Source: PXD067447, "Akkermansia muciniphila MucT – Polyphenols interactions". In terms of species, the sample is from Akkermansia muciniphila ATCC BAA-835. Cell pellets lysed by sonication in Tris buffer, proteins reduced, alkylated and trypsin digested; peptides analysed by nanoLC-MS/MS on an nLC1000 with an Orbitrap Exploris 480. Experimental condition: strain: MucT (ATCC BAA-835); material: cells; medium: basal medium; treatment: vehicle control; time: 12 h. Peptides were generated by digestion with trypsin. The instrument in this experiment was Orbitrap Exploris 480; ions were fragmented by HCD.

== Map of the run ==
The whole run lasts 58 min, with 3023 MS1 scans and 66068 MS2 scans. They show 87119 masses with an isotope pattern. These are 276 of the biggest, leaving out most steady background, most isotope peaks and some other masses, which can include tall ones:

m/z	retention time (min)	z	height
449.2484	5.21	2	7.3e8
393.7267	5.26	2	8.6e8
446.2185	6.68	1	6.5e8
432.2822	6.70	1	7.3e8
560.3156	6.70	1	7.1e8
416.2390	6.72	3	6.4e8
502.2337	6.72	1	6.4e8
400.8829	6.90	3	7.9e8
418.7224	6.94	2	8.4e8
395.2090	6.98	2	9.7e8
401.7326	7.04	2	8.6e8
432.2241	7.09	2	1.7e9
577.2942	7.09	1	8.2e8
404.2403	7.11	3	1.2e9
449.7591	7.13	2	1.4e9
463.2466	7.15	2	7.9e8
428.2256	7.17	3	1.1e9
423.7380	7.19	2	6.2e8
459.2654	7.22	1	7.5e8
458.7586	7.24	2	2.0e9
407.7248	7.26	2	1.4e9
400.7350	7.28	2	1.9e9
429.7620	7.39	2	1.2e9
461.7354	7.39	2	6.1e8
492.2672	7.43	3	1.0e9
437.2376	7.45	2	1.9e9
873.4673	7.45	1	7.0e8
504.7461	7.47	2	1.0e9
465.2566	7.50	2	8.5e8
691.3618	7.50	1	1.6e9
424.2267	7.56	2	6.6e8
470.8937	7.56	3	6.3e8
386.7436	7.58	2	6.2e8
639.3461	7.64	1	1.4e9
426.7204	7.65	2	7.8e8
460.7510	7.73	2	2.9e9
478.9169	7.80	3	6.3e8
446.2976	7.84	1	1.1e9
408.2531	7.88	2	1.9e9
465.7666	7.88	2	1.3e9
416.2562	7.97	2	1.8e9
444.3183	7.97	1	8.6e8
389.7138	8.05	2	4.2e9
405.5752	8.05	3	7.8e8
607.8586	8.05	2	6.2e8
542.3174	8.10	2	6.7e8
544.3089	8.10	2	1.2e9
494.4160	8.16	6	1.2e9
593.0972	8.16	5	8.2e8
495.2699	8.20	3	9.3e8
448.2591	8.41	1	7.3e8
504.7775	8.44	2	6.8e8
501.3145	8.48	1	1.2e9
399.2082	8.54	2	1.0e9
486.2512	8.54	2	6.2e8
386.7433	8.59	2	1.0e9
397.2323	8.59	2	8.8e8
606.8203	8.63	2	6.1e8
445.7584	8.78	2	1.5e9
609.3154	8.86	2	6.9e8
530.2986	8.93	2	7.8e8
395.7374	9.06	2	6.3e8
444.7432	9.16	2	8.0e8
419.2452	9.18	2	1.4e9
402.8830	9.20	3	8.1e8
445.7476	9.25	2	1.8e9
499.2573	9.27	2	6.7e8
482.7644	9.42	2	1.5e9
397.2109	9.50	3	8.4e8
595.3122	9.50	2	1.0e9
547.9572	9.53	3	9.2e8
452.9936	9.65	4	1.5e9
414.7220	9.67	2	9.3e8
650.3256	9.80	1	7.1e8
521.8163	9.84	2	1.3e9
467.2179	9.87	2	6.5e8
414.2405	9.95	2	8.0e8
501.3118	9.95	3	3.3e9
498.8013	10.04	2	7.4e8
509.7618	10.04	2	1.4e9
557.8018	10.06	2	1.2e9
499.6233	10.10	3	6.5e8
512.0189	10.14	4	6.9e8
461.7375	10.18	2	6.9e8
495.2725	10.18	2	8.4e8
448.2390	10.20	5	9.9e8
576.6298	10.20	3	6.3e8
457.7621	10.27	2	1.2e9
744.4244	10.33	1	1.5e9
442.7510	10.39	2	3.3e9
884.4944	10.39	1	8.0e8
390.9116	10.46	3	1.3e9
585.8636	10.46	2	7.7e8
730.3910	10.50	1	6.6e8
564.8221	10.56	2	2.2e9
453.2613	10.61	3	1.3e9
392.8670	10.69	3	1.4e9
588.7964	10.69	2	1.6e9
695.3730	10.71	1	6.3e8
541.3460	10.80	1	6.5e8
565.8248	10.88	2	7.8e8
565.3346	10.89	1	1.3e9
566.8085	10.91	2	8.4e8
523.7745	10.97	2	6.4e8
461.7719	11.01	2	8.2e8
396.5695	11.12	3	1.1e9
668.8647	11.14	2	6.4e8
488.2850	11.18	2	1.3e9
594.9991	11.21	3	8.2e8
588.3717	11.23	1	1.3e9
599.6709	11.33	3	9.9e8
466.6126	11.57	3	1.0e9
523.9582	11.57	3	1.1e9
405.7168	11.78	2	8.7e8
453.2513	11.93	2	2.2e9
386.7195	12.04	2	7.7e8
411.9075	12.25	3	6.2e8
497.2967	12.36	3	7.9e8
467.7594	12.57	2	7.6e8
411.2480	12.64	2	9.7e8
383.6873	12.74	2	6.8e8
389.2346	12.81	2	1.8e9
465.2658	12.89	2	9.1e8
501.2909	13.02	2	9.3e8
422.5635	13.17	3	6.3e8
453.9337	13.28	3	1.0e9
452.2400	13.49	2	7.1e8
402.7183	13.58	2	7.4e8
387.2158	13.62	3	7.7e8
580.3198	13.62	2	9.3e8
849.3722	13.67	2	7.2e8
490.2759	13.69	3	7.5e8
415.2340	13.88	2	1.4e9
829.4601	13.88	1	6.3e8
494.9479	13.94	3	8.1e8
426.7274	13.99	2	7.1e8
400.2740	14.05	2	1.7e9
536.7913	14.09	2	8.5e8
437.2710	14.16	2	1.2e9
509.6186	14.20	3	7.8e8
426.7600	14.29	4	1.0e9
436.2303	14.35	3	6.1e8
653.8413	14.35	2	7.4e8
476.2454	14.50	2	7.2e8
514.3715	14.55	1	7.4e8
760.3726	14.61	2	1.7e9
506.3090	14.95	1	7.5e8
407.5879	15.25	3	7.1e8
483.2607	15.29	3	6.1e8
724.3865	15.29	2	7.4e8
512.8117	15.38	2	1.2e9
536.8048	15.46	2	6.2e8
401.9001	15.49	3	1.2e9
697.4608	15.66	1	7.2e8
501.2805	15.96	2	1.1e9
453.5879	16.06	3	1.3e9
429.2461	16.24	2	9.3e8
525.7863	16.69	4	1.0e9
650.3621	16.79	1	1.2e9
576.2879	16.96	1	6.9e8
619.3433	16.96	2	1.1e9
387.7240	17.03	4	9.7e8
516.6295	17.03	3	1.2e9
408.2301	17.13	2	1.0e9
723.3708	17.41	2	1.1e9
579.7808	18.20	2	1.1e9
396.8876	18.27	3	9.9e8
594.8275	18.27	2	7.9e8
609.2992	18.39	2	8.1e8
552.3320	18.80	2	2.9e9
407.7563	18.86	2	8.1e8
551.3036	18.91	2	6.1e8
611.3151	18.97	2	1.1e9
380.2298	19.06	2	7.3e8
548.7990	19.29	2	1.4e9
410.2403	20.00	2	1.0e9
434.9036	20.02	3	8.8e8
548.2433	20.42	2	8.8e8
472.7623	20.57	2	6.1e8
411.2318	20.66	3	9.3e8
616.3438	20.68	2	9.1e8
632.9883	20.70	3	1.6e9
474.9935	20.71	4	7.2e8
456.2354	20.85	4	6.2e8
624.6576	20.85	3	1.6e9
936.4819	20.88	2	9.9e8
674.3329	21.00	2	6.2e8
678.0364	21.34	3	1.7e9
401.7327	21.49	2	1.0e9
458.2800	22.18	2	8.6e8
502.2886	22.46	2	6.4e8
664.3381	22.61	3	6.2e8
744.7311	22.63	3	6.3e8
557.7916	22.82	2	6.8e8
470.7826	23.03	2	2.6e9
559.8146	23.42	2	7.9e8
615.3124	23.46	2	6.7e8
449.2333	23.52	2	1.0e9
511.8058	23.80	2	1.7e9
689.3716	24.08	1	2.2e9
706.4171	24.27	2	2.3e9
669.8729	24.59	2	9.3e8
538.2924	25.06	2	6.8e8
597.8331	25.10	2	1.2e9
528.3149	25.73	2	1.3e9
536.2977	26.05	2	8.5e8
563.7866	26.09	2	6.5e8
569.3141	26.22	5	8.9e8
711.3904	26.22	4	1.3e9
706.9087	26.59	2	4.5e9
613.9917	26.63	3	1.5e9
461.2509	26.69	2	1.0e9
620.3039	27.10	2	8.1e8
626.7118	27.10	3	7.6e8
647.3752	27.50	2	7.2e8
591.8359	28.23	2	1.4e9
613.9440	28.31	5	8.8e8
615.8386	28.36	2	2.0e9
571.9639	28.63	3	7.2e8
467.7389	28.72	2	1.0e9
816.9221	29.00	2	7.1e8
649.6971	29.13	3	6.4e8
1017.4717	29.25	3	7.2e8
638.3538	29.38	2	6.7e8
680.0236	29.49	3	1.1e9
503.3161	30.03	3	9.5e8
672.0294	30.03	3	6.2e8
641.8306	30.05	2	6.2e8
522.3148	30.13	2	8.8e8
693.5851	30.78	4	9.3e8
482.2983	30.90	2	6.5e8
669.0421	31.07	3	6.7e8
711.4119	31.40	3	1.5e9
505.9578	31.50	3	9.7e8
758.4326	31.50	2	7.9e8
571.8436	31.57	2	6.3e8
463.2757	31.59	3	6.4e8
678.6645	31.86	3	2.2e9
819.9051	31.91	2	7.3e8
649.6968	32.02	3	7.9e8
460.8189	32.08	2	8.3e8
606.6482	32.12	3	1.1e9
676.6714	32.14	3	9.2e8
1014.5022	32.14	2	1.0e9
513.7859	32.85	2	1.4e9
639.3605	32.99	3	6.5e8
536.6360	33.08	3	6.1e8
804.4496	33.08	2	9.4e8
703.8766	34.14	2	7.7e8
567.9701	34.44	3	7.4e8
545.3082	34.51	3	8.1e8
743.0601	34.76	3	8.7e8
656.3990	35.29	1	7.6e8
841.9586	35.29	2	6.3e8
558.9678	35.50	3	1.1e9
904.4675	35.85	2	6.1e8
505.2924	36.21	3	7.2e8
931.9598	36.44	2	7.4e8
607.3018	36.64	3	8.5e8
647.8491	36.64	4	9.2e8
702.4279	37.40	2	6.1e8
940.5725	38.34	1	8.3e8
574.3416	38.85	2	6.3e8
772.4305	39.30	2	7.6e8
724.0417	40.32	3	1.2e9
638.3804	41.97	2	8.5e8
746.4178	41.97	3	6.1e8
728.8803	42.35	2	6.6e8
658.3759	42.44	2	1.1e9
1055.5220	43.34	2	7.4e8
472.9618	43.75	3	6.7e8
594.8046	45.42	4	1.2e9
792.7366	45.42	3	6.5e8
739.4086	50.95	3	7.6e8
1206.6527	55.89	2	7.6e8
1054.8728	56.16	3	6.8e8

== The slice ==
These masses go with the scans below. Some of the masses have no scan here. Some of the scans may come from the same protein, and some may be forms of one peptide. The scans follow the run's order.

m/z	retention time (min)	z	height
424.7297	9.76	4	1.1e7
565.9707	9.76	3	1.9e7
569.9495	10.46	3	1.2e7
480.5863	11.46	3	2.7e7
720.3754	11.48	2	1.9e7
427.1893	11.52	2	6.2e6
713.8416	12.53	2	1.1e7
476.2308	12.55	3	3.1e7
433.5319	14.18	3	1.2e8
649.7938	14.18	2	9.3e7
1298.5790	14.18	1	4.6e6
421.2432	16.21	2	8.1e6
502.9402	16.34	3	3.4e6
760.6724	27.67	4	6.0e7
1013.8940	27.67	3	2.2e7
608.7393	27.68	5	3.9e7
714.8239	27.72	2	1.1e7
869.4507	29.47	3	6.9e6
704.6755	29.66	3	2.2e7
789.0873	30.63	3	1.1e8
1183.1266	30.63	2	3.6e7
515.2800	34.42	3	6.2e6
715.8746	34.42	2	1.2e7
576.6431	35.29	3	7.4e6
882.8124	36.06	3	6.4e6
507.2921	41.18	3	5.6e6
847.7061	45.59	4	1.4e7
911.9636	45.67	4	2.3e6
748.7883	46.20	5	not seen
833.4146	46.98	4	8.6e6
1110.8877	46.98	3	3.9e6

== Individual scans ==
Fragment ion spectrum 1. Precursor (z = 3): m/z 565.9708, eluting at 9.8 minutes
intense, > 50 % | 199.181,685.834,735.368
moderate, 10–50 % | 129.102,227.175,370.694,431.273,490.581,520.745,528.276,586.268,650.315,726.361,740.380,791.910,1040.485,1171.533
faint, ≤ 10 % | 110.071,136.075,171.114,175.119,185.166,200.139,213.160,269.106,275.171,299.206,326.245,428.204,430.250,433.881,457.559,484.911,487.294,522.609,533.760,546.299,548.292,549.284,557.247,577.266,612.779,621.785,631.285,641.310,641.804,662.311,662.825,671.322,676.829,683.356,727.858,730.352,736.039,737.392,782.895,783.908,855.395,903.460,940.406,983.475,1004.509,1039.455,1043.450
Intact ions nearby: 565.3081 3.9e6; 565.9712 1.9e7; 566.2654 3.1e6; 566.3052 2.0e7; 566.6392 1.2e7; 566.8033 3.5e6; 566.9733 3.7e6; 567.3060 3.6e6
Candidate peptides:
1) ILVAKMGQDGHDRGAK (99%)
Protein: methylmalonyl-CoA mutase (Amuc_1983, B2UNS8)
Interpreted peaks:
  110.07 immonium H
  129.10 y1-H2O
  171.11 internal VA
  185.17 internal LV-CO
  199.18 a2
  200.14 y2-H2O
  213.16 internal LV
  227.18 b2
  275.17 y3
  299.21 internal VAK
  326.25 b3
  370.69 y7^2
  428.20 y8^2
  430.25 internal VAKM
  431.27 y4
  457.56 y13^3
  490.58 y14^3
  520.75 y10^2
  528.28 y15^3
  546.30 y5
  577.27 y11-H2O^2
  586.27 y11^2
  641.31 y12-H2O^2
  641.80 y12-NH3^2
  650.32 y12^2
  676.83 y13-H2O^2
  683.36 y6
  685.83 y13^2
  726.36 y14-H2O^2
  735.37 y14^2
  740.38 y7
  782.90 y15-H2O^2
  791.91 y15^2
  983.48 y9
  1040.49 y10
  1171.53 y11

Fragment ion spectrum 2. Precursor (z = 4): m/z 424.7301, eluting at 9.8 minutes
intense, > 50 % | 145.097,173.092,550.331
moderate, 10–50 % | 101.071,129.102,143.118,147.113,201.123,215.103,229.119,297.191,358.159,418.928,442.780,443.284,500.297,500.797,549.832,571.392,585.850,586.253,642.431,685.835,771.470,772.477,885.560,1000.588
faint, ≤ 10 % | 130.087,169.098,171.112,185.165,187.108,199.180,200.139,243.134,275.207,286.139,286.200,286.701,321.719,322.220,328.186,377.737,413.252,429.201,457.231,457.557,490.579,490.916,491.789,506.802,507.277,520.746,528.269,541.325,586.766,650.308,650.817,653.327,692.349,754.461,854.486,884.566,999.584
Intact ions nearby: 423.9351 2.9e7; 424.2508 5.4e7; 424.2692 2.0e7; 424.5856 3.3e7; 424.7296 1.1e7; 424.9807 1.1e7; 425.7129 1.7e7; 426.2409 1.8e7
The same neutral mass as scan 1, at another charge and at about the same time. Shared peaks include scan 1's y10^2, y12^2, y13^2, y13^3, y14^3 and y15^3.
Candidate peptides:
1) ILVAKMGQDGHDRGAK (90%)
Protein: methylmalonyl-CoA mutase (Amuc_1983, B2UNS8)
Interpreted peaks:
  101.07 immonium Q
  129.10 y1-H2O
  130.09 y1-NH3
  147.11 y1
  199.18 a2
  200.14 y2-H2O
  201.12 y2-NH3
  457.56 y13^3
  490.58 y14^3
  490.92 y14^3 13C
  507.28 b10^2
  520.75 y10^2
  528.27 y15^3
  650.31 y12^2
  685.84 y13^2
Further peaks fit a co-eluting peptide: TAVDLEAPAKKK, 3+, precursor 424.25. Ions: b2 173.09, y2 275.21, y5 571.39, y6 642.43, y7 771.47, y9 999.58

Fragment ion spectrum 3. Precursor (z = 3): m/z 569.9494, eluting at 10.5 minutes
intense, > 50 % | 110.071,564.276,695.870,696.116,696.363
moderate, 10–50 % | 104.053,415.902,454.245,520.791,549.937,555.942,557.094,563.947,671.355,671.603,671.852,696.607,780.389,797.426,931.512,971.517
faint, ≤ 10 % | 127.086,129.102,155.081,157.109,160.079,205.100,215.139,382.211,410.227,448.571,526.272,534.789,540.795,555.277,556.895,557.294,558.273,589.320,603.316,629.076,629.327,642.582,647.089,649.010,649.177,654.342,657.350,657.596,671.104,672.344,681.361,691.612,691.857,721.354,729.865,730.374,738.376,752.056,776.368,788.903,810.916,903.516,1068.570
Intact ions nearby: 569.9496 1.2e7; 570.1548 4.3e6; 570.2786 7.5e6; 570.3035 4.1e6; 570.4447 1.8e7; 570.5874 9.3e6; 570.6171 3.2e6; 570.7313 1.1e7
Candidate peptides:
1) MTDDFAERTGRRPR (60%)
Protein: methylmalonyl-CoA mutase (Amuc_1983, B2UNS8), if the peptide is right
Interpreted peaks:
  104.05 immonium M
  157.11 y1-H2O
  205.10 a2
  454.25 y11^3
  526.27 y13^3
  563.95 precursor-H2O^3
  564.28 precursor-NH3^3
  671.85 y11-H2O^2
  672.34 y11-NH3^2
  729.87 y12-NH3^2
  738.38 y12^2
  780.39 y13-NH3^2
  788.90 y13^2

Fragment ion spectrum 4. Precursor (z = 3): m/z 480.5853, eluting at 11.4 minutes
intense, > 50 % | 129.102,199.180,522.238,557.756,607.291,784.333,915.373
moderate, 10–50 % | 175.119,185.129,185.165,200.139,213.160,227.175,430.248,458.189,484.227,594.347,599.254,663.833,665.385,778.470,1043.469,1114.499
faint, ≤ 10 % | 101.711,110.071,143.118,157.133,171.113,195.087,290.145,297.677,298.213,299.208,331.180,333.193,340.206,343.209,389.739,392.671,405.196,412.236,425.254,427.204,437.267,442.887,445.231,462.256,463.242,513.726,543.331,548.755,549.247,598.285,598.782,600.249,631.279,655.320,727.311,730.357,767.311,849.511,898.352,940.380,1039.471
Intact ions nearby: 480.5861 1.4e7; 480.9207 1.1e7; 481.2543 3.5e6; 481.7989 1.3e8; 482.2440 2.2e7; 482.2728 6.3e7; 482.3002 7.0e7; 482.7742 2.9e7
Against scan 1, the neutral mass is about 256.16 Da lighter. Shared peaks include that scan's b2. Shifted by that mass: scan 1's y4 to 175.12 (y1 here), y5 to 290.15 (y2 here), y6 to 427.20 (y3 here), y7 to 484.23 (y4 here), y9 to 727.31 (y6 here).
Candidate peptides:
1) ILVAKMGQDGHDR (99%)
Protein: methylmalonyl-CoA mutase (Amuc_1983, B2UNS8)
Interpreted peaks:
  110.07 immonium H
  143.12 internal VA-CO
  171.11 internal VA
  175.12 y1
  185.17 internal LV-CO
  195.09 internal GH
  199.18 a2
  200.14 internal AK
  213.16 internal LV
  227.18 b2
  290.15 y2
  299.21 internal VAK
  331.18 internal AKM
  392.67 y7^2
  405.20 y11^3
  427.20 y3
  430.25 internal VAKM
  442.89 y12^3
  458.19 y8^2
  484.23 y4
  513.73 y9-NH3^2
  522.24 y9^2
  548.76 y10-H2O^2
  549.25 y10-NH3^2
  557.76 y10^2
  598.29 y11-H2O^2
  598.78 y11-NH3^2
  599.25 y5
  607.29 y11^2
  655.32 y12-NH3^2
  663.83 y12^2
  727.31 y6
  767.31 y7-NH3
  784.33 y7
  898.35 y8-NH3
  915.37 y8
  1043.47 y9
  1114.50 y10

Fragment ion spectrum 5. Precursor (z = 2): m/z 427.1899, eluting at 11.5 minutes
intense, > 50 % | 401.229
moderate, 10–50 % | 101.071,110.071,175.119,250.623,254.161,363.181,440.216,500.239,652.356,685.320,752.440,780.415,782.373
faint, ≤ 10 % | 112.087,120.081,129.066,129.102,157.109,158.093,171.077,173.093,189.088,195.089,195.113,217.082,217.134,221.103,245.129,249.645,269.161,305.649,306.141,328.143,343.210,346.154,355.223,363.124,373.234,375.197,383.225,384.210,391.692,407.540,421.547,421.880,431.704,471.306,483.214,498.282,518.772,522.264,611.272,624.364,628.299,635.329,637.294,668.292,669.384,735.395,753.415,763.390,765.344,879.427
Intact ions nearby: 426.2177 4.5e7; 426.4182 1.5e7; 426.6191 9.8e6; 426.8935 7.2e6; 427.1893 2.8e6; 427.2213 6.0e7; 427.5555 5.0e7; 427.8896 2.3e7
Candidate peptides:
1) TDDFAER (65%)
Protein: methylmalonyl-CoA mutase (Amuc_1983, B2UNS8), if the peptide is right
Interpreted peaks:
  112.09 immonium R-NH3
  120.08 immonium F
  157.11 y1-H2O
  158.09 y1-NH3
  175.12 y1
  189.09 a2
  217.08 b2
  375.20 y3
  522.26 y4
  637.29 y5

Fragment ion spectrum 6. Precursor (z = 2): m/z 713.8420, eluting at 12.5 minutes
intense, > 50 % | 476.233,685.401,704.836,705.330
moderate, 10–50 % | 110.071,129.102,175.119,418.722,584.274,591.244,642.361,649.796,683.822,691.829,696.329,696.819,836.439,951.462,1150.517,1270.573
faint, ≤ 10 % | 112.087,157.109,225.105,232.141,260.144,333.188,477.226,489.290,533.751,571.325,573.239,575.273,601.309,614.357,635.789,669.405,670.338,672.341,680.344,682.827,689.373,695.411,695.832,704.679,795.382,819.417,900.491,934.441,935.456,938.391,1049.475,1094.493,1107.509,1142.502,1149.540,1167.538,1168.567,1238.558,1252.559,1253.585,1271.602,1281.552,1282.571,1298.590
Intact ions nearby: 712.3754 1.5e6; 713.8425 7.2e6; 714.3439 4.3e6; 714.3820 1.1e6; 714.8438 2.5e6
Candidate peptides:
1) KMTDDFAERTGR (99%)
Protein: methylmalonyl-CoA mutase (Amuc_1983, B2UNS8)
Interpreted peaks:
  112.09 immonium R-NH3
  157.11 y1-H2O
  175.12 y1
  232.14 y2
  260.14 b2
  333.19 y3
  418.72 y7^2
  476.23 y8^2
  489.29 y4
  533.75 y9^2
  573.24 b5-H2O
  575.27 y10-H2O^2
  584.27 y10^2
  591.24 b5
  601.31 y5-NH3
  649.80 y11^2
  672.34 y6-NH3
  689.37 y6
  704.84 precursor-H2O^2
  705.33 precursor-NH3^2
  819.42 y7-NH3
  836.44 y7
  934.44 y8-NH3
  938.39 b8
  951.46 y8
  1049.48 y9-NH3
  1094.49 b9
  1149.54 y10-H2O
  1150.52 y10-NH3
  1167.54 y10
  1252.56 b11
  1281.55 y11-NH3
  1298.59 y11

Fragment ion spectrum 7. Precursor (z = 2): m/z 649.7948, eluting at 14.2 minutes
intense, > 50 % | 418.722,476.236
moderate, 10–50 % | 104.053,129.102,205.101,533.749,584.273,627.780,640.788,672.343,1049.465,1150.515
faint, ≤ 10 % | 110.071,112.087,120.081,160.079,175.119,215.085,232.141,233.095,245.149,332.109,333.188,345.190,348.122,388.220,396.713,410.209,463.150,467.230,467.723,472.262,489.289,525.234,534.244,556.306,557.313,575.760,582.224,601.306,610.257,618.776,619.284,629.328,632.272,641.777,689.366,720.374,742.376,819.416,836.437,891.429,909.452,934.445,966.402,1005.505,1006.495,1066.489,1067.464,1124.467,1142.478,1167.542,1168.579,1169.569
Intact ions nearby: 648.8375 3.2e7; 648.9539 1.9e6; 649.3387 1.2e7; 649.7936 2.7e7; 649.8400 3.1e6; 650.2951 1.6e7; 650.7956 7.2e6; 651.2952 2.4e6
Relative to scan 6, this peptide measures about 128.09 Da lighter. The peaks in common include scan 6's y4, y6, y7, y7^2, y8^2, y9^2, y10 and y10^2. Shifted by that mass: that scan's b5 to 463.15 (b4 here), b9 to 966.40 (b8 here), b11 to 1124.47 (b10 here).
Candidate peptides:
1) MTDDFAERTGR (99%)
Protein: methylmalonyl-CoA mutase (Amuc_1983, B2UNS8)
Interpreted peaks:
  104.05 immonium M
  112.09 immonium R-NH3
  120.08 immonium F
  175.12 y1
  205.10 a2
  215.09 b2-H2O
  232.14 y2
  233.10 b2
  332.11 internal TDD
  333.19 y3
  345.19 y6^2
  348.12 b3
  410.21 y7-NH3^2
  418.72 y7^2
  463.15 b4
  467.23 y8-H2O^2
  467.72 y8-NH3^2
  472.26 y4-NH3
  476.24 y8^2
  489.29 y4
  525.23 y9-NH3^2
  533.75 y9^2
  575.76 y10-NH3^2
  584.27 y10^2
  601.31 y5-NH3
  640.79 precursor-H2O^2
  672.34 y6-NH3
  689.37 y6
  819.42 y7-NH3
  836.44 y7
  934.45 y8-NH3
  966.40 b8
  1049.47 y9-NH3
  1066.49 y9
  1124.47 b10
  1150.52 y10-NH3
  1167.54 y10

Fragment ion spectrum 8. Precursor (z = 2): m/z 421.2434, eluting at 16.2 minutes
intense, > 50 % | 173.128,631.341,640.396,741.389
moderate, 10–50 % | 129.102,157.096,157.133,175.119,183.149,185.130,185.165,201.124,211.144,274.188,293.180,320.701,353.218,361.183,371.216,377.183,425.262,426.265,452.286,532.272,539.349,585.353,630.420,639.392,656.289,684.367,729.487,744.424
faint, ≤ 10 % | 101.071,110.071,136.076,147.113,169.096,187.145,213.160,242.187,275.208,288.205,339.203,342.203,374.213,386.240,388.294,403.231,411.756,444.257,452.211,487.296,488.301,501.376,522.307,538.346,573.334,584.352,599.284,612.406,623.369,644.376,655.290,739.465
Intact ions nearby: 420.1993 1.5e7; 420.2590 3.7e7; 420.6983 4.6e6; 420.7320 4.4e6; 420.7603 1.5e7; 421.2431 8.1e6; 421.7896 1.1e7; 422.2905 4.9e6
Candidate peptides:
1) PLVEEVR (99%)
Protein: methylmalonyl-CoA mutase (Amuc_1983, B2UNS8)
Interpreted peaks:
  175.12 y1
  183.15 a2
  211.14 b2
  274.19 y2
  403.23 y3
  532.27 y4
  631.34 y5
  744.42 y6

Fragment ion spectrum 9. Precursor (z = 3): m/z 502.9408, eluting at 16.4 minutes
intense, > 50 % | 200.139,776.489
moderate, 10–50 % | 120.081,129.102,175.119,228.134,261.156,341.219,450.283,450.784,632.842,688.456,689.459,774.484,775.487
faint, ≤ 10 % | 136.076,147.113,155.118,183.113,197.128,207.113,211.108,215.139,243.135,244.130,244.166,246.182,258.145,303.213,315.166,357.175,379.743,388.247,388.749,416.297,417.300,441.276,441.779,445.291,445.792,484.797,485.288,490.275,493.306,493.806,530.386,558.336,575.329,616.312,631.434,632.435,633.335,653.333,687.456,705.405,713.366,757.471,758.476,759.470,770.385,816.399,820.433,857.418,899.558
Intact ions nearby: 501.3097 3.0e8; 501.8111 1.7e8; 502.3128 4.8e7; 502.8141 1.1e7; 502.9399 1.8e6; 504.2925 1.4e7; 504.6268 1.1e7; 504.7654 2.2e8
Candidate peptides:
1) EIDGLEIHRTPAR (90%)
Protein: Glycosyl transferase group 1 (Amuc_0759, B2UQ60)
Interpreted peaks:
  175.12 y1
  215.14 a2
  243.14 b2
  490.28 y8^2
  575.33 y10^2
  632.84 y11^2
Further peaks fit a co-eluting peptide: FSGPSGMPPK, 2+, precursor 502.75. Ions: y1 147.11, y2 244.17, y3 341.22, y6 616.31, y7 713.37, y8 770.39, y9 857.42

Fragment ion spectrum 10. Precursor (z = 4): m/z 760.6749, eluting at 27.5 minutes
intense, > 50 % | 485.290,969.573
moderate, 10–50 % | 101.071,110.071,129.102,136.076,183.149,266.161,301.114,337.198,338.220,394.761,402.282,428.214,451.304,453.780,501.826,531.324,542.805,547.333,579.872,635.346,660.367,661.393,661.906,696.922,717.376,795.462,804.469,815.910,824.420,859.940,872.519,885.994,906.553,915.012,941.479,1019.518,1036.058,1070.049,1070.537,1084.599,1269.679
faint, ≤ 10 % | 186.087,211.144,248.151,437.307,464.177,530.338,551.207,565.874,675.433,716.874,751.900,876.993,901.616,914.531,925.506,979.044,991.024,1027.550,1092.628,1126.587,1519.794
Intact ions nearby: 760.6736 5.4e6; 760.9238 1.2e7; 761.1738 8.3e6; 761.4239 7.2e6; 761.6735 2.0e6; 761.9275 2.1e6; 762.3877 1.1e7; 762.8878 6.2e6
Candidate peptides:
1) HKAPIKLITGVYAQSYGQDPLVEEVRK (99%)
Protein: methylmalonyl-CoA mutase (Amuc_1983, B2UNS8)
Interpreted peaks:
  101.07 immonium Q
  110.07 immonium H
  129.10 y1-H2O
  136.08 immonium Y
  183.15 internal PI-CO
  186.09 internal GQ
  211.14 internal PI
  248.15 b2-H2O
  266.16 b2
  301.11 internal GQD
  337.20 b3
  338.22 b6^2
  394.76 b7^2
  402.28 y3
  451.30 b8^2
  464.18 internal YGQD
  485.29 y8^2
  501.83 b9^2
  530.34 b10^2
  531.32 y4
  542.81 y9^2
  547.33 b5
  579.87 b11^2
  635.35 y11^2
  660.37 y5
  675.43 b6
  696.92 b13^2
  716.87 y12^2
  717.38 y12^2 13C
  795.46 b15-H2O^2
  804.47 b15^2
  815.91 y14-NH3^2
  824.42 y14^2
  859.94 y15^2
  872.52 y7
  876.99 b16-H2O^2
  885.99 b16^2
  925.51 y25^3
  941.48 y16^2
  969.57 y8
  1019.52 y18^2
  1027.55 b19-NH3^2
  1036.06 b19^2
  1070.05 y19^2
  1084.60 y9
  1126.59 y20^2
  1269.68 y11
  1519.79 y13

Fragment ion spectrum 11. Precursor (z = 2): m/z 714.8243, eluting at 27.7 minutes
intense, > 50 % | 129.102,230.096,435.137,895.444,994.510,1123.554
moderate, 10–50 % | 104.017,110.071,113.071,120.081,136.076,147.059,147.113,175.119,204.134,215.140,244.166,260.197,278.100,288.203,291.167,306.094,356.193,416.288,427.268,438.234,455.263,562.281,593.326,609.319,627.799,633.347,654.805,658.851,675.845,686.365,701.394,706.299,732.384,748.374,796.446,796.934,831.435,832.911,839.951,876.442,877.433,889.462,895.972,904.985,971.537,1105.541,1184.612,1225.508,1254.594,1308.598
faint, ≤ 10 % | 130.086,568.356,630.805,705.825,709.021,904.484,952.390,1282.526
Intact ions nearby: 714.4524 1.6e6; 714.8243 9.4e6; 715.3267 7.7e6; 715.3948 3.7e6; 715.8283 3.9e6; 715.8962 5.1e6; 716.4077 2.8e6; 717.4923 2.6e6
Candidate peptides: no peptide assigned

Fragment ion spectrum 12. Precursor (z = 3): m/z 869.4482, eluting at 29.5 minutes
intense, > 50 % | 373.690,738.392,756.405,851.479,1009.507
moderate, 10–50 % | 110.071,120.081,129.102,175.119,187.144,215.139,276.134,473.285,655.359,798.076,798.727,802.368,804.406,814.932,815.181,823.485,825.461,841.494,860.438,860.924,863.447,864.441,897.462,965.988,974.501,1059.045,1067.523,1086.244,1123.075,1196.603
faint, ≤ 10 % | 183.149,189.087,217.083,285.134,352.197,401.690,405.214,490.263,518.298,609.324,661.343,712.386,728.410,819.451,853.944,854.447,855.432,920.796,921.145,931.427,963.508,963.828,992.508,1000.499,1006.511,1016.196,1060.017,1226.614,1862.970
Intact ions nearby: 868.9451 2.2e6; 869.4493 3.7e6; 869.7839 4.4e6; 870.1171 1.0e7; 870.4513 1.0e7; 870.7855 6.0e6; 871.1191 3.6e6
Candidate peptides:
1) TIFQVSHSVSASSAPYRLSDALNR (90%)
Protein: Glycosyl transferase group 1 (Amuc_0759, B2UQ60)
Interpreted peaks:
  110.07 immonium H
  120.08 immonium F
  175.12 y1
  187.14 a2
  215.14 b2
  473.29 y4
  490.26 b4
  798.08 y22^3
  804.41 y15^2
  853.94 y16^2
  854.45 y16^2 13C
  863.45 precursor-H2O^3
  897.46 y17^2
  965.99 y18^2
  1000.50 y19-H2O^2
  1009.51 y19^2
  1059.05 y20^2
  1067.52 b20^2
  1123.08 y21^2
  1196.60 y22^2
  1226.61 b12-H2O

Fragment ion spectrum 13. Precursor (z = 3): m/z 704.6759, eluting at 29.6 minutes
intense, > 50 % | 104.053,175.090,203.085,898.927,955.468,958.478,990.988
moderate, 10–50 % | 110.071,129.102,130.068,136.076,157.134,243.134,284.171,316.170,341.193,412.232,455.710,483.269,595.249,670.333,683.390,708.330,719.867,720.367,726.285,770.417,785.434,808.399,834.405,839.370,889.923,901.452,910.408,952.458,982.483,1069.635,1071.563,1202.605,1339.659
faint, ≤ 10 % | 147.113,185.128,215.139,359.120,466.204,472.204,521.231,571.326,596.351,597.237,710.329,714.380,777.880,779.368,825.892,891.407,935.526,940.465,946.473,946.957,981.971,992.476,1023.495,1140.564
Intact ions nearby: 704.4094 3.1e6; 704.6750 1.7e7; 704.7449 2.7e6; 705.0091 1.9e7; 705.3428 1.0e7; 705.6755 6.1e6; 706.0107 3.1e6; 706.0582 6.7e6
Candidate peptides:
1) MAIENDVHMIGMSSLAAGHK (99%)
Protein: methylmalonyl-CoA mutase (Amuc_1983, B2UNS8)
Interpreted peaks:
  104.05 immonium M
  110.07 immonium H
  129.10 y1-H2O
  147.11 y1
  157.13 internal AI-CO
  175.09 a2
  185.13 internal AI
  203.09 b2
  215.14 internal IE-CO
  243.13 internal IE
  284.17 y2
  316.17 b3
  341.19 y3
  359.12 internal END
  412.23 y4
  455.71 b8^2
  466.20 internal NDVH
  472.20 internal IEND
  483.27 y5
  521.23 b9^2
  596.35 y6
  670.33 y13^2
  683.39 y7
  719.87 y14^2
  720.37 y14^2 13C
  770.42 y8
  825.89 y16-NH3^2
  834.41 y16^2
  889.92 y17-H2O^2
  898.93 y17^2
  901.45 y9
  910.41 b8
  940.47 y10-H2O
  946.47 y18-H2O^2
  946.96 y18-NH3^2
  955.47 y18^2
  958.48 y10
  981.97 y19-H2O^2
  982.48 y19-NH3^2
  990.99 y19^2
  1071.56 y11
  1202.61 y12
  1339.66 y13

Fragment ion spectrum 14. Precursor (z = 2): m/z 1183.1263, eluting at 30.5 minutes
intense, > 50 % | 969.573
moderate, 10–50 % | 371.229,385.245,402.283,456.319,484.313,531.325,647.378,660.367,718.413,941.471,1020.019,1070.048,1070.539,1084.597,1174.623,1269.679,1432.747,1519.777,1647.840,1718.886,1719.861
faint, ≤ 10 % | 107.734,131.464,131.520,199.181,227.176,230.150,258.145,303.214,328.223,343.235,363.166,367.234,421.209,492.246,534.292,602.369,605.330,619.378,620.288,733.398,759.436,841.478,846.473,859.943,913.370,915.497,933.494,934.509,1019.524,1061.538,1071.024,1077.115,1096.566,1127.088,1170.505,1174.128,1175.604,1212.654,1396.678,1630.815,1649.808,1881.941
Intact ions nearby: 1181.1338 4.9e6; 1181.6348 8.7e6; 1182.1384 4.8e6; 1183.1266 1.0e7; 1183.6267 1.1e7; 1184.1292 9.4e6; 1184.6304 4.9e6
Relative to scan 10, this peptide measures about 674.43 Da lighter. The peaks in common include that scan's y8, y9, y11, y13, y15^2, y16^2, y18^2 and y19^2.
Candidate peptides:
1) LITGVYAQSYGQDPLVEEVRK (99%)
Protein: methylmalonyl-CoA mutase (Amuc_1983, B2UNS8)
Interpreted peaks:
  199.18 a2
  227.18 b2
  258.15 internal TGV
  303.21 y2
  328.22 b3
  363.17 internal YAQ
  367.23 b4-H2O
  371.23 internal ITGV
  385.25 b4
  402.28 y3
  421.21 internal TGVY
  456.32 a5
  484.31 b5
  531.33 y4
  619.38 a6
  647.38 b6
  660.37 y5
  718.41 b7
  759.44 y6
  846.47 b8
  859.94 y15^2
  915.50 b9-H2O
  941.47 y16^2
  969.57 y8
  1019.52 y18^2
  1020.02 y18^2 13C
  1070.05 y19^2
  1084.60 y9
  1096.57 b10
  1174.13 precursor-H2O^2
  1174.62 precursor-H2O^2 13C
  1212.65 y10
  1269.68 y11
  1396.68 b13
  1432.75 y12
  1519.78 y13
  1630.82 y14-NH3
  1647.84 y14
  1718.89 y15
  1881.94 y16

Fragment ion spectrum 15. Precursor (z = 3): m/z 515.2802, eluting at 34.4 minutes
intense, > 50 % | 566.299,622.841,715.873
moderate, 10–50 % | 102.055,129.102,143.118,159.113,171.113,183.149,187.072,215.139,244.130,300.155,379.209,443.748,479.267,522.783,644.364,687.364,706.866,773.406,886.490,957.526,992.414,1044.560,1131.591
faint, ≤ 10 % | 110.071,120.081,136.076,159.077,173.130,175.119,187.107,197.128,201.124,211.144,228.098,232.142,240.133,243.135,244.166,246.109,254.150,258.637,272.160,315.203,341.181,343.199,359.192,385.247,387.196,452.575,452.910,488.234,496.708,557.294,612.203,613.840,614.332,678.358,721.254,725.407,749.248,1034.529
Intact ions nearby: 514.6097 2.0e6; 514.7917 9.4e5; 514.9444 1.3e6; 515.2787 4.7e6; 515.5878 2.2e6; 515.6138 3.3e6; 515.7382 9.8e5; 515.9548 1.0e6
Candidate peptides:
1) LGEISSALEKHFGR (99%)
Protein: methylmalonyl-CoA mutase (Amuc_1983, B2UNS8)
Interpreted peaks:
  102.06 immonium E
  110.07 immonium H
  120.08 immonium F
  143.12 a2
  159.08 internal SA
  171.11 b2
  173.13 internal IS-CO
  175.12 y1
  187.07 internal GE
  201.12 internal IS
  215.14 internal EI-CO
  228.10 internal SSA-H2O
  232.14 y2
  243.14 internal EI
  246.11 internal SSA
  258.64 y4^2
  272.16 a3
  300.16 b3
  359.19 internal ISSA
  379.21 y3
  443.75 y7^2
  479.27 y8^2
  522.78 y9^2
  557.29 y10-H2O^2
  566.30 y10^2
  613.84 y11-H2O^2
  614.33 y11-NH3^2
  622.84 y11^2
  644.36 y5
  678.36 y12-H2O^2
  687.36 y12^2
  706.87 y13-H2O^2
  715.87 y13^2
  773.41 y6
  886.49 y7
  957.53 y8
  1044.56 y9
  1131.59 y10

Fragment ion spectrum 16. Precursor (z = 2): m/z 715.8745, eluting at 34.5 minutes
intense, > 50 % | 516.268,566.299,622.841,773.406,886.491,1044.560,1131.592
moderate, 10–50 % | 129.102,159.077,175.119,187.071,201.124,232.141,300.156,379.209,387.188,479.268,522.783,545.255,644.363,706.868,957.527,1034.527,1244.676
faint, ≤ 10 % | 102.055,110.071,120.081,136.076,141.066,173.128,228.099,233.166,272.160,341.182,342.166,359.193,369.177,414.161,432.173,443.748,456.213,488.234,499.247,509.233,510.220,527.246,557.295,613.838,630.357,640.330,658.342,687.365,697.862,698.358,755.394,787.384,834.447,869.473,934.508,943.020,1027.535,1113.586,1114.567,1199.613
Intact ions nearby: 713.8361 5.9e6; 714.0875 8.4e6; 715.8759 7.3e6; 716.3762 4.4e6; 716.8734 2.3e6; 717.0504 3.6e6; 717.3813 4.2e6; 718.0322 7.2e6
Relative to scan 15, the neutral mass is about 113.08 Da lighter. The two peak together, so the shorter may have broken off the longer in the ion source. The peaks in common include scan 15's y8, y8^2, y9, y9^2, y10, y10^2, y11^2 and y12^2. Moved by the same mass: that scan's b3 to 187.07 (b2 here).
Candidate peptides:
1) GEISSALEKHFGR (99%)
Protein: methylmalonyl-CoA mutase (Amuc_1983, B2UNS8)
Interpreted peaks:
  102.06 immonium E
  110.07 immonium H
  120.08 immonium F
  159.08 a2
  173.13 internal IS-CO
  175.12 y1
  187.07 b2
  201.12 internal IS
  232.14 y2
  272.16 a3
  300.16 b3
  359.19 a4
  369.18 b4-H2O
  379.21 y3
  387.19 b4
  443.75 y7^2
  456.21 b5-H2O
  479.27 y8^2
  516.27 y4
  522.78 y9^2
  527.25 b6-H2O
  545.26 b6
  557.30 y10-H2O^2
  566.30 y10^2
  613.84 y11-H2O^2
  622.84 y11^2
  640.33 b7-H2O
  644.36 y5
  658.34 b7
  687.37 y12^2
  706.87 precursor-H2O^2
  755.39 y6-H2O
  773.41 y6
  787.38 b8
  886.49 y7
  957.53 y8
  1027.54 y9-NH3
  1034.53 b10-H2O
  1044.56 y9
  1113.59 y10-H2O
  1114.57 y10-NH3
  1131.59 y10
  1199.61 b11
  1244.68 y11

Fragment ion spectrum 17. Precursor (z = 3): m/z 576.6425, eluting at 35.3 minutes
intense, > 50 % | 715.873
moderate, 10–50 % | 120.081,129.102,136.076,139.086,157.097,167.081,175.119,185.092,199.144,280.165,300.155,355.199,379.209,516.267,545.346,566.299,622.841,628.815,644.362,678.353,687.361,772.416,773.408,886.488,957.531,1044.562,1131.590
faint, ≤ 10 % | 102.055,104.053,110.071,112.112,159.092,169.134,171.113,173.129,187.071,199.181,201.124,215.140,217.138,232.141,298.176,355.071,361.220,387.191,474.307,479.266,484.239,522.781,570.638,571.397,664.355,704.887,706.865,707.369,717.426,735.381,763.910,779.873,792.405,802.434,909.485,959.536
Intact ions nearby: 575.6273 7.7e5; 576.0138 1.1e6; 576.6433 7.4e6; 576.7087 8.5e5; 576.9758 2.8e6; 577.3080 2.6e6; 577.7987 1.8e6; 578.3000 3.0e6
Compared with scan 15, this peptide measures about 184.09 Da heavier. Shared peaks include that scan's y8^2, y9, y9^2, y10, y10^2, y11^2, y12^2 and y13^2. Shifted by that mass: that scan's b2 to 355.20 (b4 here), b3 to 484.24 (b5 here).
Candidate peptides:
1) (+26.02)-ASLGEISSALEKHFGR (85%)
Protein: methylmalonyl-CoA mutase (Amuc_1983, B2UNS8)
Interpreted peaks:
  102.06 immonium E
  110.07 immonium H
  120.08 immonium F
  157.10 a2
  167.08 b2-H2O
  171.11 internal LG
  173.13 internal SL-CO
  175.12 y1
  185.09 b2
  187.07 internal GE
  201.12 internal SL
  232.14 y2
  280.17 b3-H2O
  298.18 b3
  300.16 internal LGE
  355.20 b4
  379.21 y3
  479.27 y8^2
  484.24 b5
  516.27 y4
  522.78 y9^2
  566.30 y10^2
  570.64 precursor-H2O^3
  622.84 y11^2
  644.36 y5
  678.35 y12-H2O^2
  687.36 y12^2
  706.87 y13-H2O^2
  707.37 y13-H2O^2 13C
  715.87 y13^2
  772.42 y14^2
  773.41 y6
  886.49 y7
  957.53 y8
  1044.56 y9
  1131.59 y10

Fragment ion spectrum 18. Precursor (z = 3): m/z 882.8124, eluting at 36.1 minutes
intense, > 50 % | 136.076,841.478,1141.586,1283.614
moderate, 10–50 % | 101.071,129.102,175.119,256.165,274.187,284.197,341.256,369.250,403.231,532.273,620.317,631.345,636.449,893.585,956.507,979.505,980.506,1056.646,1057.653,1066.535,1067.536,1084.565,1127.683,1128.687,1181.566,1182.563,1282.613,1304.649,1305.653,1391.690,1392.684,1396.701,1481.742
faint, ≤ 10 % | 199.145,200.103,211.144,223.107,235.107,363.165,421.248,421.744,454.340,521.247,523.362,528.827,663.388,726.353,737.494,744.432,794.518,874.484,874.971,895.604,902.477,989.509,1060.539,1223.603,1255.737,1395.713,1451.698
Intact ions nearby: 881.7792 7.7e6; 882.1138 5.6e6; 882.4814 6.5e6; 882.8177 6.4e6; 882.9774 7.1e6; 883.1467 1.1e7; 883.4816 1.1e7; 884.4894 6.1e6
Compared with scan 8, this peptide measures about 1804.94 Da heavier. Shared peaks include scan 8's y1, y2, y3, y4, y5 and y6.
Candidate peptides:
1) APIKLITGVYAQSYGQDPLVEEVR (99%)
Protein: methylmalonyl-CoA mutase (Amuc_1983, B2UNS8)
Interpreted peaks:
  101.07 immonium Q
  136.08 immonium Y
  175.12 y1
  200.10 internal AQ
  211.14 internal PI
  235.11 internal YA
  274.19 y2
  363.17 internal YAQ
  369.25 b7^2
  403.23 y3
  421.25 y7^2
  523.36 b5
  528.83 b10^2
  532.27 y4
  631.35 y5
  636.45 b6
  737.49 b7
  744.43 y6
  794.52 b8
  841.48 y7
  893.59 b9
  956.51 y8
  1056.65 b10
  1057.65 b10 13C
  1067.54 y9-NH3
  1084.57 y9
  1127.68 b11
  1128.69 b11 13C
  1141.59 y10
  1255.74 b12
  1304.65 y11
  1305.65 y11 13C
  1391.69 y12
  1392.68 y12 13C

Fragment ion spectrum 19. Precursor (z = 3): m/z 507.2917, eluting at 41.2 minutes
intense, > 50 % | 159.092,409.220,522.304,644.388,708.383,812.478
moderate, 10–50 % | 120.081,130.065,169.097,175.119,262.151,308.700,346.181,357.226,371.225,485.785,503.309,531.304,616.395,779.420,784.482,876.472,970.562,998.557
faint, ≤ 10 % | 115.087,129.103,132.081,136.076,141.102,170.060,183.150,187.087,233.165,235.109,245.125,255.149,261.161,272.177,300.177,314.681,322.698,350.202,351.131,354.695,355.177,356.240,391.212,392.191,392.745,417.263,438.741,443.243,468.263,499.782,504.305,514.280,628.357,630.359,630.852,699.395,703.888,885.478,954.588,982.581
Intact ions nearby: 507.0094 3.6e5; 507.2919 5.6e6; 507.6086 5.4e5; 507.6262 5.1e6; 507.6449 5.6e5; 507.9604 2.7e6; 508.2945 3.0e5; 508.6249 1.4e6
Candidate peptides:
1) LFRNIPAWLFSR (99%)
Protein: Glycosyl transferase group 1 (Amuc_0759, B2UQ60)
Interpreted peaks:
  120.08 immonium F
  141.10 internal PA-CO
  159.09 immonium W
  169.10 internal PA
  175.12 y1
  233.17 a2
  235.11 internal FS
  245.13 y2-NH3
  261.16 b2
  262.15 y2
  322.70 b5^2
  346.18 y5-NH3^2
  354.70 y5^2
  355.18 internal PAW
  371.23 b6^2
  391.21 y3-H2O
  392.19 y3-NH3
  409.22 y3
  417.26 b3
  438.74 y7^2
  468.26 internal IPAW
  499.78 b8^2
  503.31 a4
  514.28 b4-NH3
  522.30 y4
  531.30 b4
  616.40 a5
  630.36 y10^2
  644.39 b5
  703.89 y11^2
  708.38 y5
  779.42 y6
  784.48 a7
  812.48 b7
  876.47 y7
  970.56 a8
  998.56 b8

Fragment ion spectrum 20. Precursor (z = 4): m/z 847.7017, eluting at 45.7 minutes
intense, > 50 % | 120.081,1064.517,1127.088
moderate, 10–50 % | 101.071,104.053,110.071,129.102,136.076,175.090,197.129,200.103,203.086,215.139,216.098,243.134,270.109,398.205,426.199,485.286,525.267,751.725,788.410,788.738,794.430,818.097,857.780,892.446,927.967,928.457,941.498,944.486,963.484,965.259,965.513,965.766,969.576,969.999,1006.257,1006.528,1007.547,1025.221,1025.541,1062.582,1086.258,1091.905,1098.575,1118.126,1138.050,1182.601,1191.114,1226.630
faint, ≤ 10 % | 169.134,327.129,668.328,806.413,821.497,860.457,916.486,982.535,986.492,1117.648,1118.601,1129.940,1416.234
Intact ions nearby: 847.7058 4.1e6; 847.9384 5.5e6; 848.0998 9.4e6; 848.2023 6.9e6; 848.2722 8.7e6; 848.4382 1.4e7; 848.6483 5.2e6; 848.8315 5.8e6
Candidate peptides:
1) MAIENDVHMIGMSSLAAGHKVLLPALVEELAK (60%)
Protein: methylmalonyl-CoA mutase (Amuc_1983, B2UNS8), if the peptide is right
Interpreted peaks:
  104.05 immonium M
  110.07 immonium H
  129.10 y1-H2O
  175.09 a2
  203.09 b2
  485.29 y9^2
  969.58 y9
  1062.58 y30^3
  1086.26 y31^3
  1117.65 y22^2
  1129.94 precursor^3

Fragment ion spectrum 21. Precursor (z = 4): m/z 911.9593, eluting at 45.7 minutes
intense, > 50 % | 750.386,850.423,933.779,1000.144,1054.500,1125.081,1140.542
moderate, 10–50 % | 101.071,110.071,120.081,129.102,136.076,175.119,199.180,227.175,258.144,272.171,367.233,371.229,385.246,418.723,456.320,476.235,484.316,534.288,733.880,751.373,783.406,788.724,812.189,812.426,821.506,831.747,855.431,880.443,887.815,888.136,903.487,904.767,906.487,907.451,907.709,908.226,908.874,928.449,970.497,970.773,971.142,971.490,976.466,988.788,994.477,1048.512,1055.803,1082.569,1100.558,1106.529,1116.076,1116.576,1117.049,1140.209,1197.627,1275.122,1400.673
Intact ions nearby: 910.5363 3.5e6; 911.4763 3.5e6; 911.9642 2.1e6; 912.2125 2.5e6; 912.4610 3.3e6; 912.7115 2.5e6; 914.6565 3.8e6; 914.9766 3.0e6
Against scan 14, this peptide measures about 1279.57 Da heavier. Shared peaks include scan 14's b2, b4 and b5.
Candidate peptides:
1) LITGVYAQSYGQDPLVEEVRKMTDDFAERTGR (90%)
Protein: methylmalonyl-CoA mutase (Amuc_1983, B2UNS8)
Interpreted peaks:
  101.07 immonium Q
  120.08 immonium F
  136.08 immonium Y
  175.12 y1
  199.18 a2
  227.18 b2
  258.14 internal TGV
  367.23 b4-H2O
  371.23 internal ITGV
  385.25 b4
  418.72 y7^2
  456.32 a5
  476.24 y8^2
  484.32 b5
  750.39 y19^3
  788.72 y20^3
  850.42 y22^3
  904.77 y23^3
  907.45 precursor-H2O^4
  907.71 precursor-NH3^4
  933.78 y24^3
  976.47 y25^3
  1000.14 y26^3
  1054.50 y27^3
  1106.53 y29^3
  1116.08 y19-H2O^2
  1116.58 y19-NH3^2
  1125.08 y19^2
  1140.21 y30^3
  1140.54 y30^3 13C
  1275.12 y22^2

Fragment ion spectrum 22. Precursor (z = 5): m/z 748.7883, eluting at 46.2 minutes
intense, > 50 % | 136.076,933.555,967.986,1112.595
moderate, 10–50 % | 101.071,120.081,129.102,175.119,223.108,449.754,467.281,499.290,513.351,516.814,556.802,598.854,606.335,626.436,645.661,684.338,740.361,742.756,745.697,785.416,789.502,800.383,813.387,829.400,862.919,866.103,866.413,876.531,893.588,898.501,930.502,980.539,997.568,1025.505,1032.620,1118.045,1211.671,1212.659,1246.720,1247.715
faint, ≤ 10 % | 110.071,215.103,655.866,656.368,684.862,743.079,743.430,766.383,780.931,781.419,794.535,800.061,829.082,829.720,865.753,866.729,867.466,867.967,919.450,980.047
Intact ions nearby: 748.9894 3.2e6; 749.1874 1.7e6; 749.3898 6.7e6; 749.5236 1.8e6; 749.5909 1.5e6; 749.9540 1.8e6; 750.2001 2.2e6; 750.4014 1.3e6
Against scan 18, this peptide measures about 1093.49 Da heavier. Shared peaks include scan 18's b9 and y1. Moved by the same mass, divided by the ion's charge: that scan's y7^2 to 967.99 (y16^2 here).
Candidate peptides:
1) APIKLITGVYAQSYGQDPLVEEVRKMTDDFAER (90%)
Protein: methylmalonyl-CoA mutase (Amuc_1983, B2UNS8)
Interpreted peaks:
  101.07 immonium Q
  120.08 immonium F
  136.08 immonium Y
  175.12 y1
  645.66 y16^3
  684.34 y11^2
  740.36 y12-NH3^2
  745.70 y19^3
  800.06 y20^3
  813.39 y13^2
  862.92 y14^2
  893.59 b9
  919.45 y15^2
  967.99 y16^2
  1025.51 y17^2
  1118.05 y19^2
Further peaks fit a co-eluting peptide: RVLEATDIVDVVGSYLPLKR, 3+, precursor 748.43. Ions: y4 513.35, y5 626.44, b7 785.42, y6 789.50, y7 876.53, b8 898.50, y8 933.56, b9 997.57, y9 1032.62, b10 1112.60, b11 1211.67, y11 1246.72

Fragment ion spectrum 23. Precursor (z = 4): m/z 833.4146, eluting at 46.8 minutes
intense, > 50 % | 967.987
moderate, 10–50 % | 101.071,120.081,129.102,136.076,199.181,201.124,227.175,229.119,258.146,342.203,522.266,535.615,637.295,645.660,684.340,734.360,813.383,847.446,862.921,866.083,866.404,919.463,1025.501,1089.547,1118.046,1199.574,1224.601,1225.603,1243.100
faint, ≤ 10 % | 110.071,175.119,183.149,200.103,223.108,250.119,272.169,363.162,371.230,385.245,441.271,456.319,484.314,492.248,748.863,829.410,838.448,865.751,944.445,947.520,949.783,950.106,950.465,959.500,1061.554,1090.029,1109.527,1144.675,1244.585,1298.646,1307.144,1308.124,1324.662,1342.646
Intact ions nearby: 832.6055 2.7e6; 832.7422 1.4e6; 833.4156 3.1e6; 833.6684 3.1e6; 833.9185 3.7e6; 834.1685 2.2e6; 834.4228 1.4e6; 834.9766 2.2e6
Compared with scan 21, this peptide measures about 314.18 Da lighter. Recurring here: that scan's b2, b4, b5 and y1. Moved by the same mass, divided by the ion's charge: scan 21's y19^2 to 967.99 (y16^2 here), y19^3 to 645.66 (y16^3 here), y22^2 to 1118.05 (y19^2 here), y27^3 to 949.78 (y24^3 here).
Candidate peptides:
1) LITGVYAQSYGQDPLVEEVRKMTDDFAER (99%)
Protein: methylmalonyl-CoA mutase (Amuc_1983, B2UNS8)
Interpreted peaks:
  101.07 immonium Q
  120.08 immonium F
  136.08 immonium Y
  175.12 y1
  199.18 a2
  200.10 internal AQ
  201.12 internal VE-CO
  227.18 b2
  229.12 internal VE
  258.15 internal TGV
  342.20 internal LVE
  371.23 internal ITGV
  385.25 b4
  456.32 a5
  484.31 b5
  522.27 y4
  637.30 y5
  645.66 y16^3
  684.34 y11^2
  748.86 y12^2
  813.38 y13^2
  862.92 y14^2
  919.46 y15^2
  949.78 y24^3
  967.99 y16^2
  1025.50 y17^2
  1109.53 y19-NH3^2
  1118.05 y19^2
  1199.57 y20^2
  1243.10 y21^2
  1342.65 y23^2

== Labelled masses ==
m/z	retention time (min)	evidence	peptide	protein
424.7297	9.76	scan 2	ILVAKMGQDGHDRGAK	methylmalonyl-CoA mutase (B2UNS8)
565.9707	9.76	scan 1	ILVAKMGQDGHDRGAK	methylmalonyl-CoA mutase (B2UNS8)
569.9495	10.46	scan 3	MTDDFAERTGRRPR (uncertain)	methylmalonyl-CoA mutase (B2UNS8), if the peptide is right
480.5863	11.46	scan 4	ILVAKMGQDGHDR	methylmalonyl-CoA mutase (B2UNS8)
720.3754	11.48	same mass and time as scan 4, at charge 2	ILVAKMGQDGHDR	methylmalonyl-CoA mutase (B2UNS8)
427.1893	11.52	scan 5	TDDFAER (uncertain)	methylmalonyl-CoA mutase (B2UNS8), if the peptide is right
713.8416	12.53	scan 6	KMTDDFAERTGR	methylmalonyl-CoA mutase (B2UNS8)
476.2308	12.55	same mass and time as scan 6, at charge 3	KMTDDFAERTGR	methylmalonyl-CoA mutase (B2UNS8)
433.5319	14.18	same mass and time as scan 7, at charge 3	MTDDFAERTGR	methylmalonyl-CoA mutase (B2UNS8)
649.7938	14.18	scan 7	MTDDFAERTGR	methylmalonyl-CoA mutase (B2UNS8)
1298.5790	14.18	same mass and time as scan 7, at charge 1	MTDDFAERTGR	methylmalonyl-CoA mutase (B2UNS8)
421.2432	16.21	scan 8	PLVEEVR	methylmalonyl-CoA mutase (B2UNS8)
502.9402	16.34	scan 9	EIDGLEIHRTPAR	Glycosyl transferase group 1 (B2UQ60)
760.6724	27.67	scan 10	HKAPIKLITGVYAQSYGQDPLVEEVRK	methylmalonyl-CoA mutase (B2UNS8)
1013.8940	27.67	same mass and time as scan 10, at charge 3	HKAPIKLITGVYAQSYGQDPLVEEVRK	methylmalonyl-CoA mutase (B2UNS8)
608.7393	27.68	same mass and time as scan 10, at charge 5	HKAPIKLITGVYAQSYGQDPLVEEVRK	methylmalonyl-CoA mutase (B2UNS8)
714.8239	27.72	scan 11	unlabelled	-
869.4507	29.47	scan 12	TIFQVSHSVSASSAPYRLSDALNR	Glycosyl transferase group 1 (B2UQ60)
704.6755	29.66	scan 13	MAIENDVHMIGMSSLAAGHK	methylmalonyl-CoA mutase (B2UNS8)
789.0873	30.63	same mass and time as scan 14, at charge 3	LITGVYAQSYGQDPLVEEVRK	methylmalonyl-CoA mutase (B2UNS8)
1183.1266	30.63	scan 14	LITGVYAQSYGQDPLVEEVRK	methylmalonyl-CoA mutase (B2UNS8)
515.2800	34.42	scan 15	LGEISSALEKHFGR	methylmalonyl-CoA mutase (B2UNS8)
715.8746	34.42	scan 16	GEISSALEKHFGR	methylmalonyl-CoA mutase (B2UNS8)
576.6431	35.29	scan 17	(+26.02)-ASLGEISSALEKHFGR	methylmalonyl-CoA mutase (B2UNS8)
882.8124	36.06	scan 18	APIKLITGVYAQSYGQDPLVEEVR	methylmalonyl-CoA mutase (B2UNS8)
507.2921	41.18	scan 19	LFRNIPAWLFSR	Glycosyl transferase group 1 (B2UQ60)
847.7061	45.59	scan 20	MAIENDVHMIGMSSLAAGHKVLLPALVEELAK (uncertain)	methylmalonyl-CoA mutase (B2UNS8), if the peptide is right
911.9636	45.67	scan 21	LITGVYAQSYGQDPLVEEVRKMTDDFAERTGR	methylmalonyl-CoA mutase (B2UNS8)
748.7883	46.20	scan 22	APIKLITGVYAQSYGQDPLVEEVRKMTDDFAER	methylmalonyl-CoA mutase (B2UNS8)
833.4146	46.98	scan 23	LITGVYAQSYGQDPLVEEVRKMTDDFAER	methylmalonyl-CoA mutase (B2UNS8)
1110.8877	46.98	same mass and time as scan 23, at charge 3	LITGVYAQSYGQDPLVEEVRKMTDDFAER	methylmalonyl-CoA mutase (B2UNS8)

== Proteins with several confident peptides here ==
- Scans 1, 2, 4, 6, 7, 8, 10, 13, 14, 15, 16, 17, 18, 21, 22 and 23: 15 peptides of methylmalonyl-CoA mutase (Amuc_1983, B2UNS8). These scans cover residues 529-582, 586-601 and 629-648 of its 714 residues. Scans 3, 5 and 20 may belong here too.
- Scans 9, 12 and 19: 3 peptides of Glycosyl transferase group 1 (Amuc_0759, B2UQ60). These scans cover residues 8-31, 47-59 and 167-178 of its 424 residues.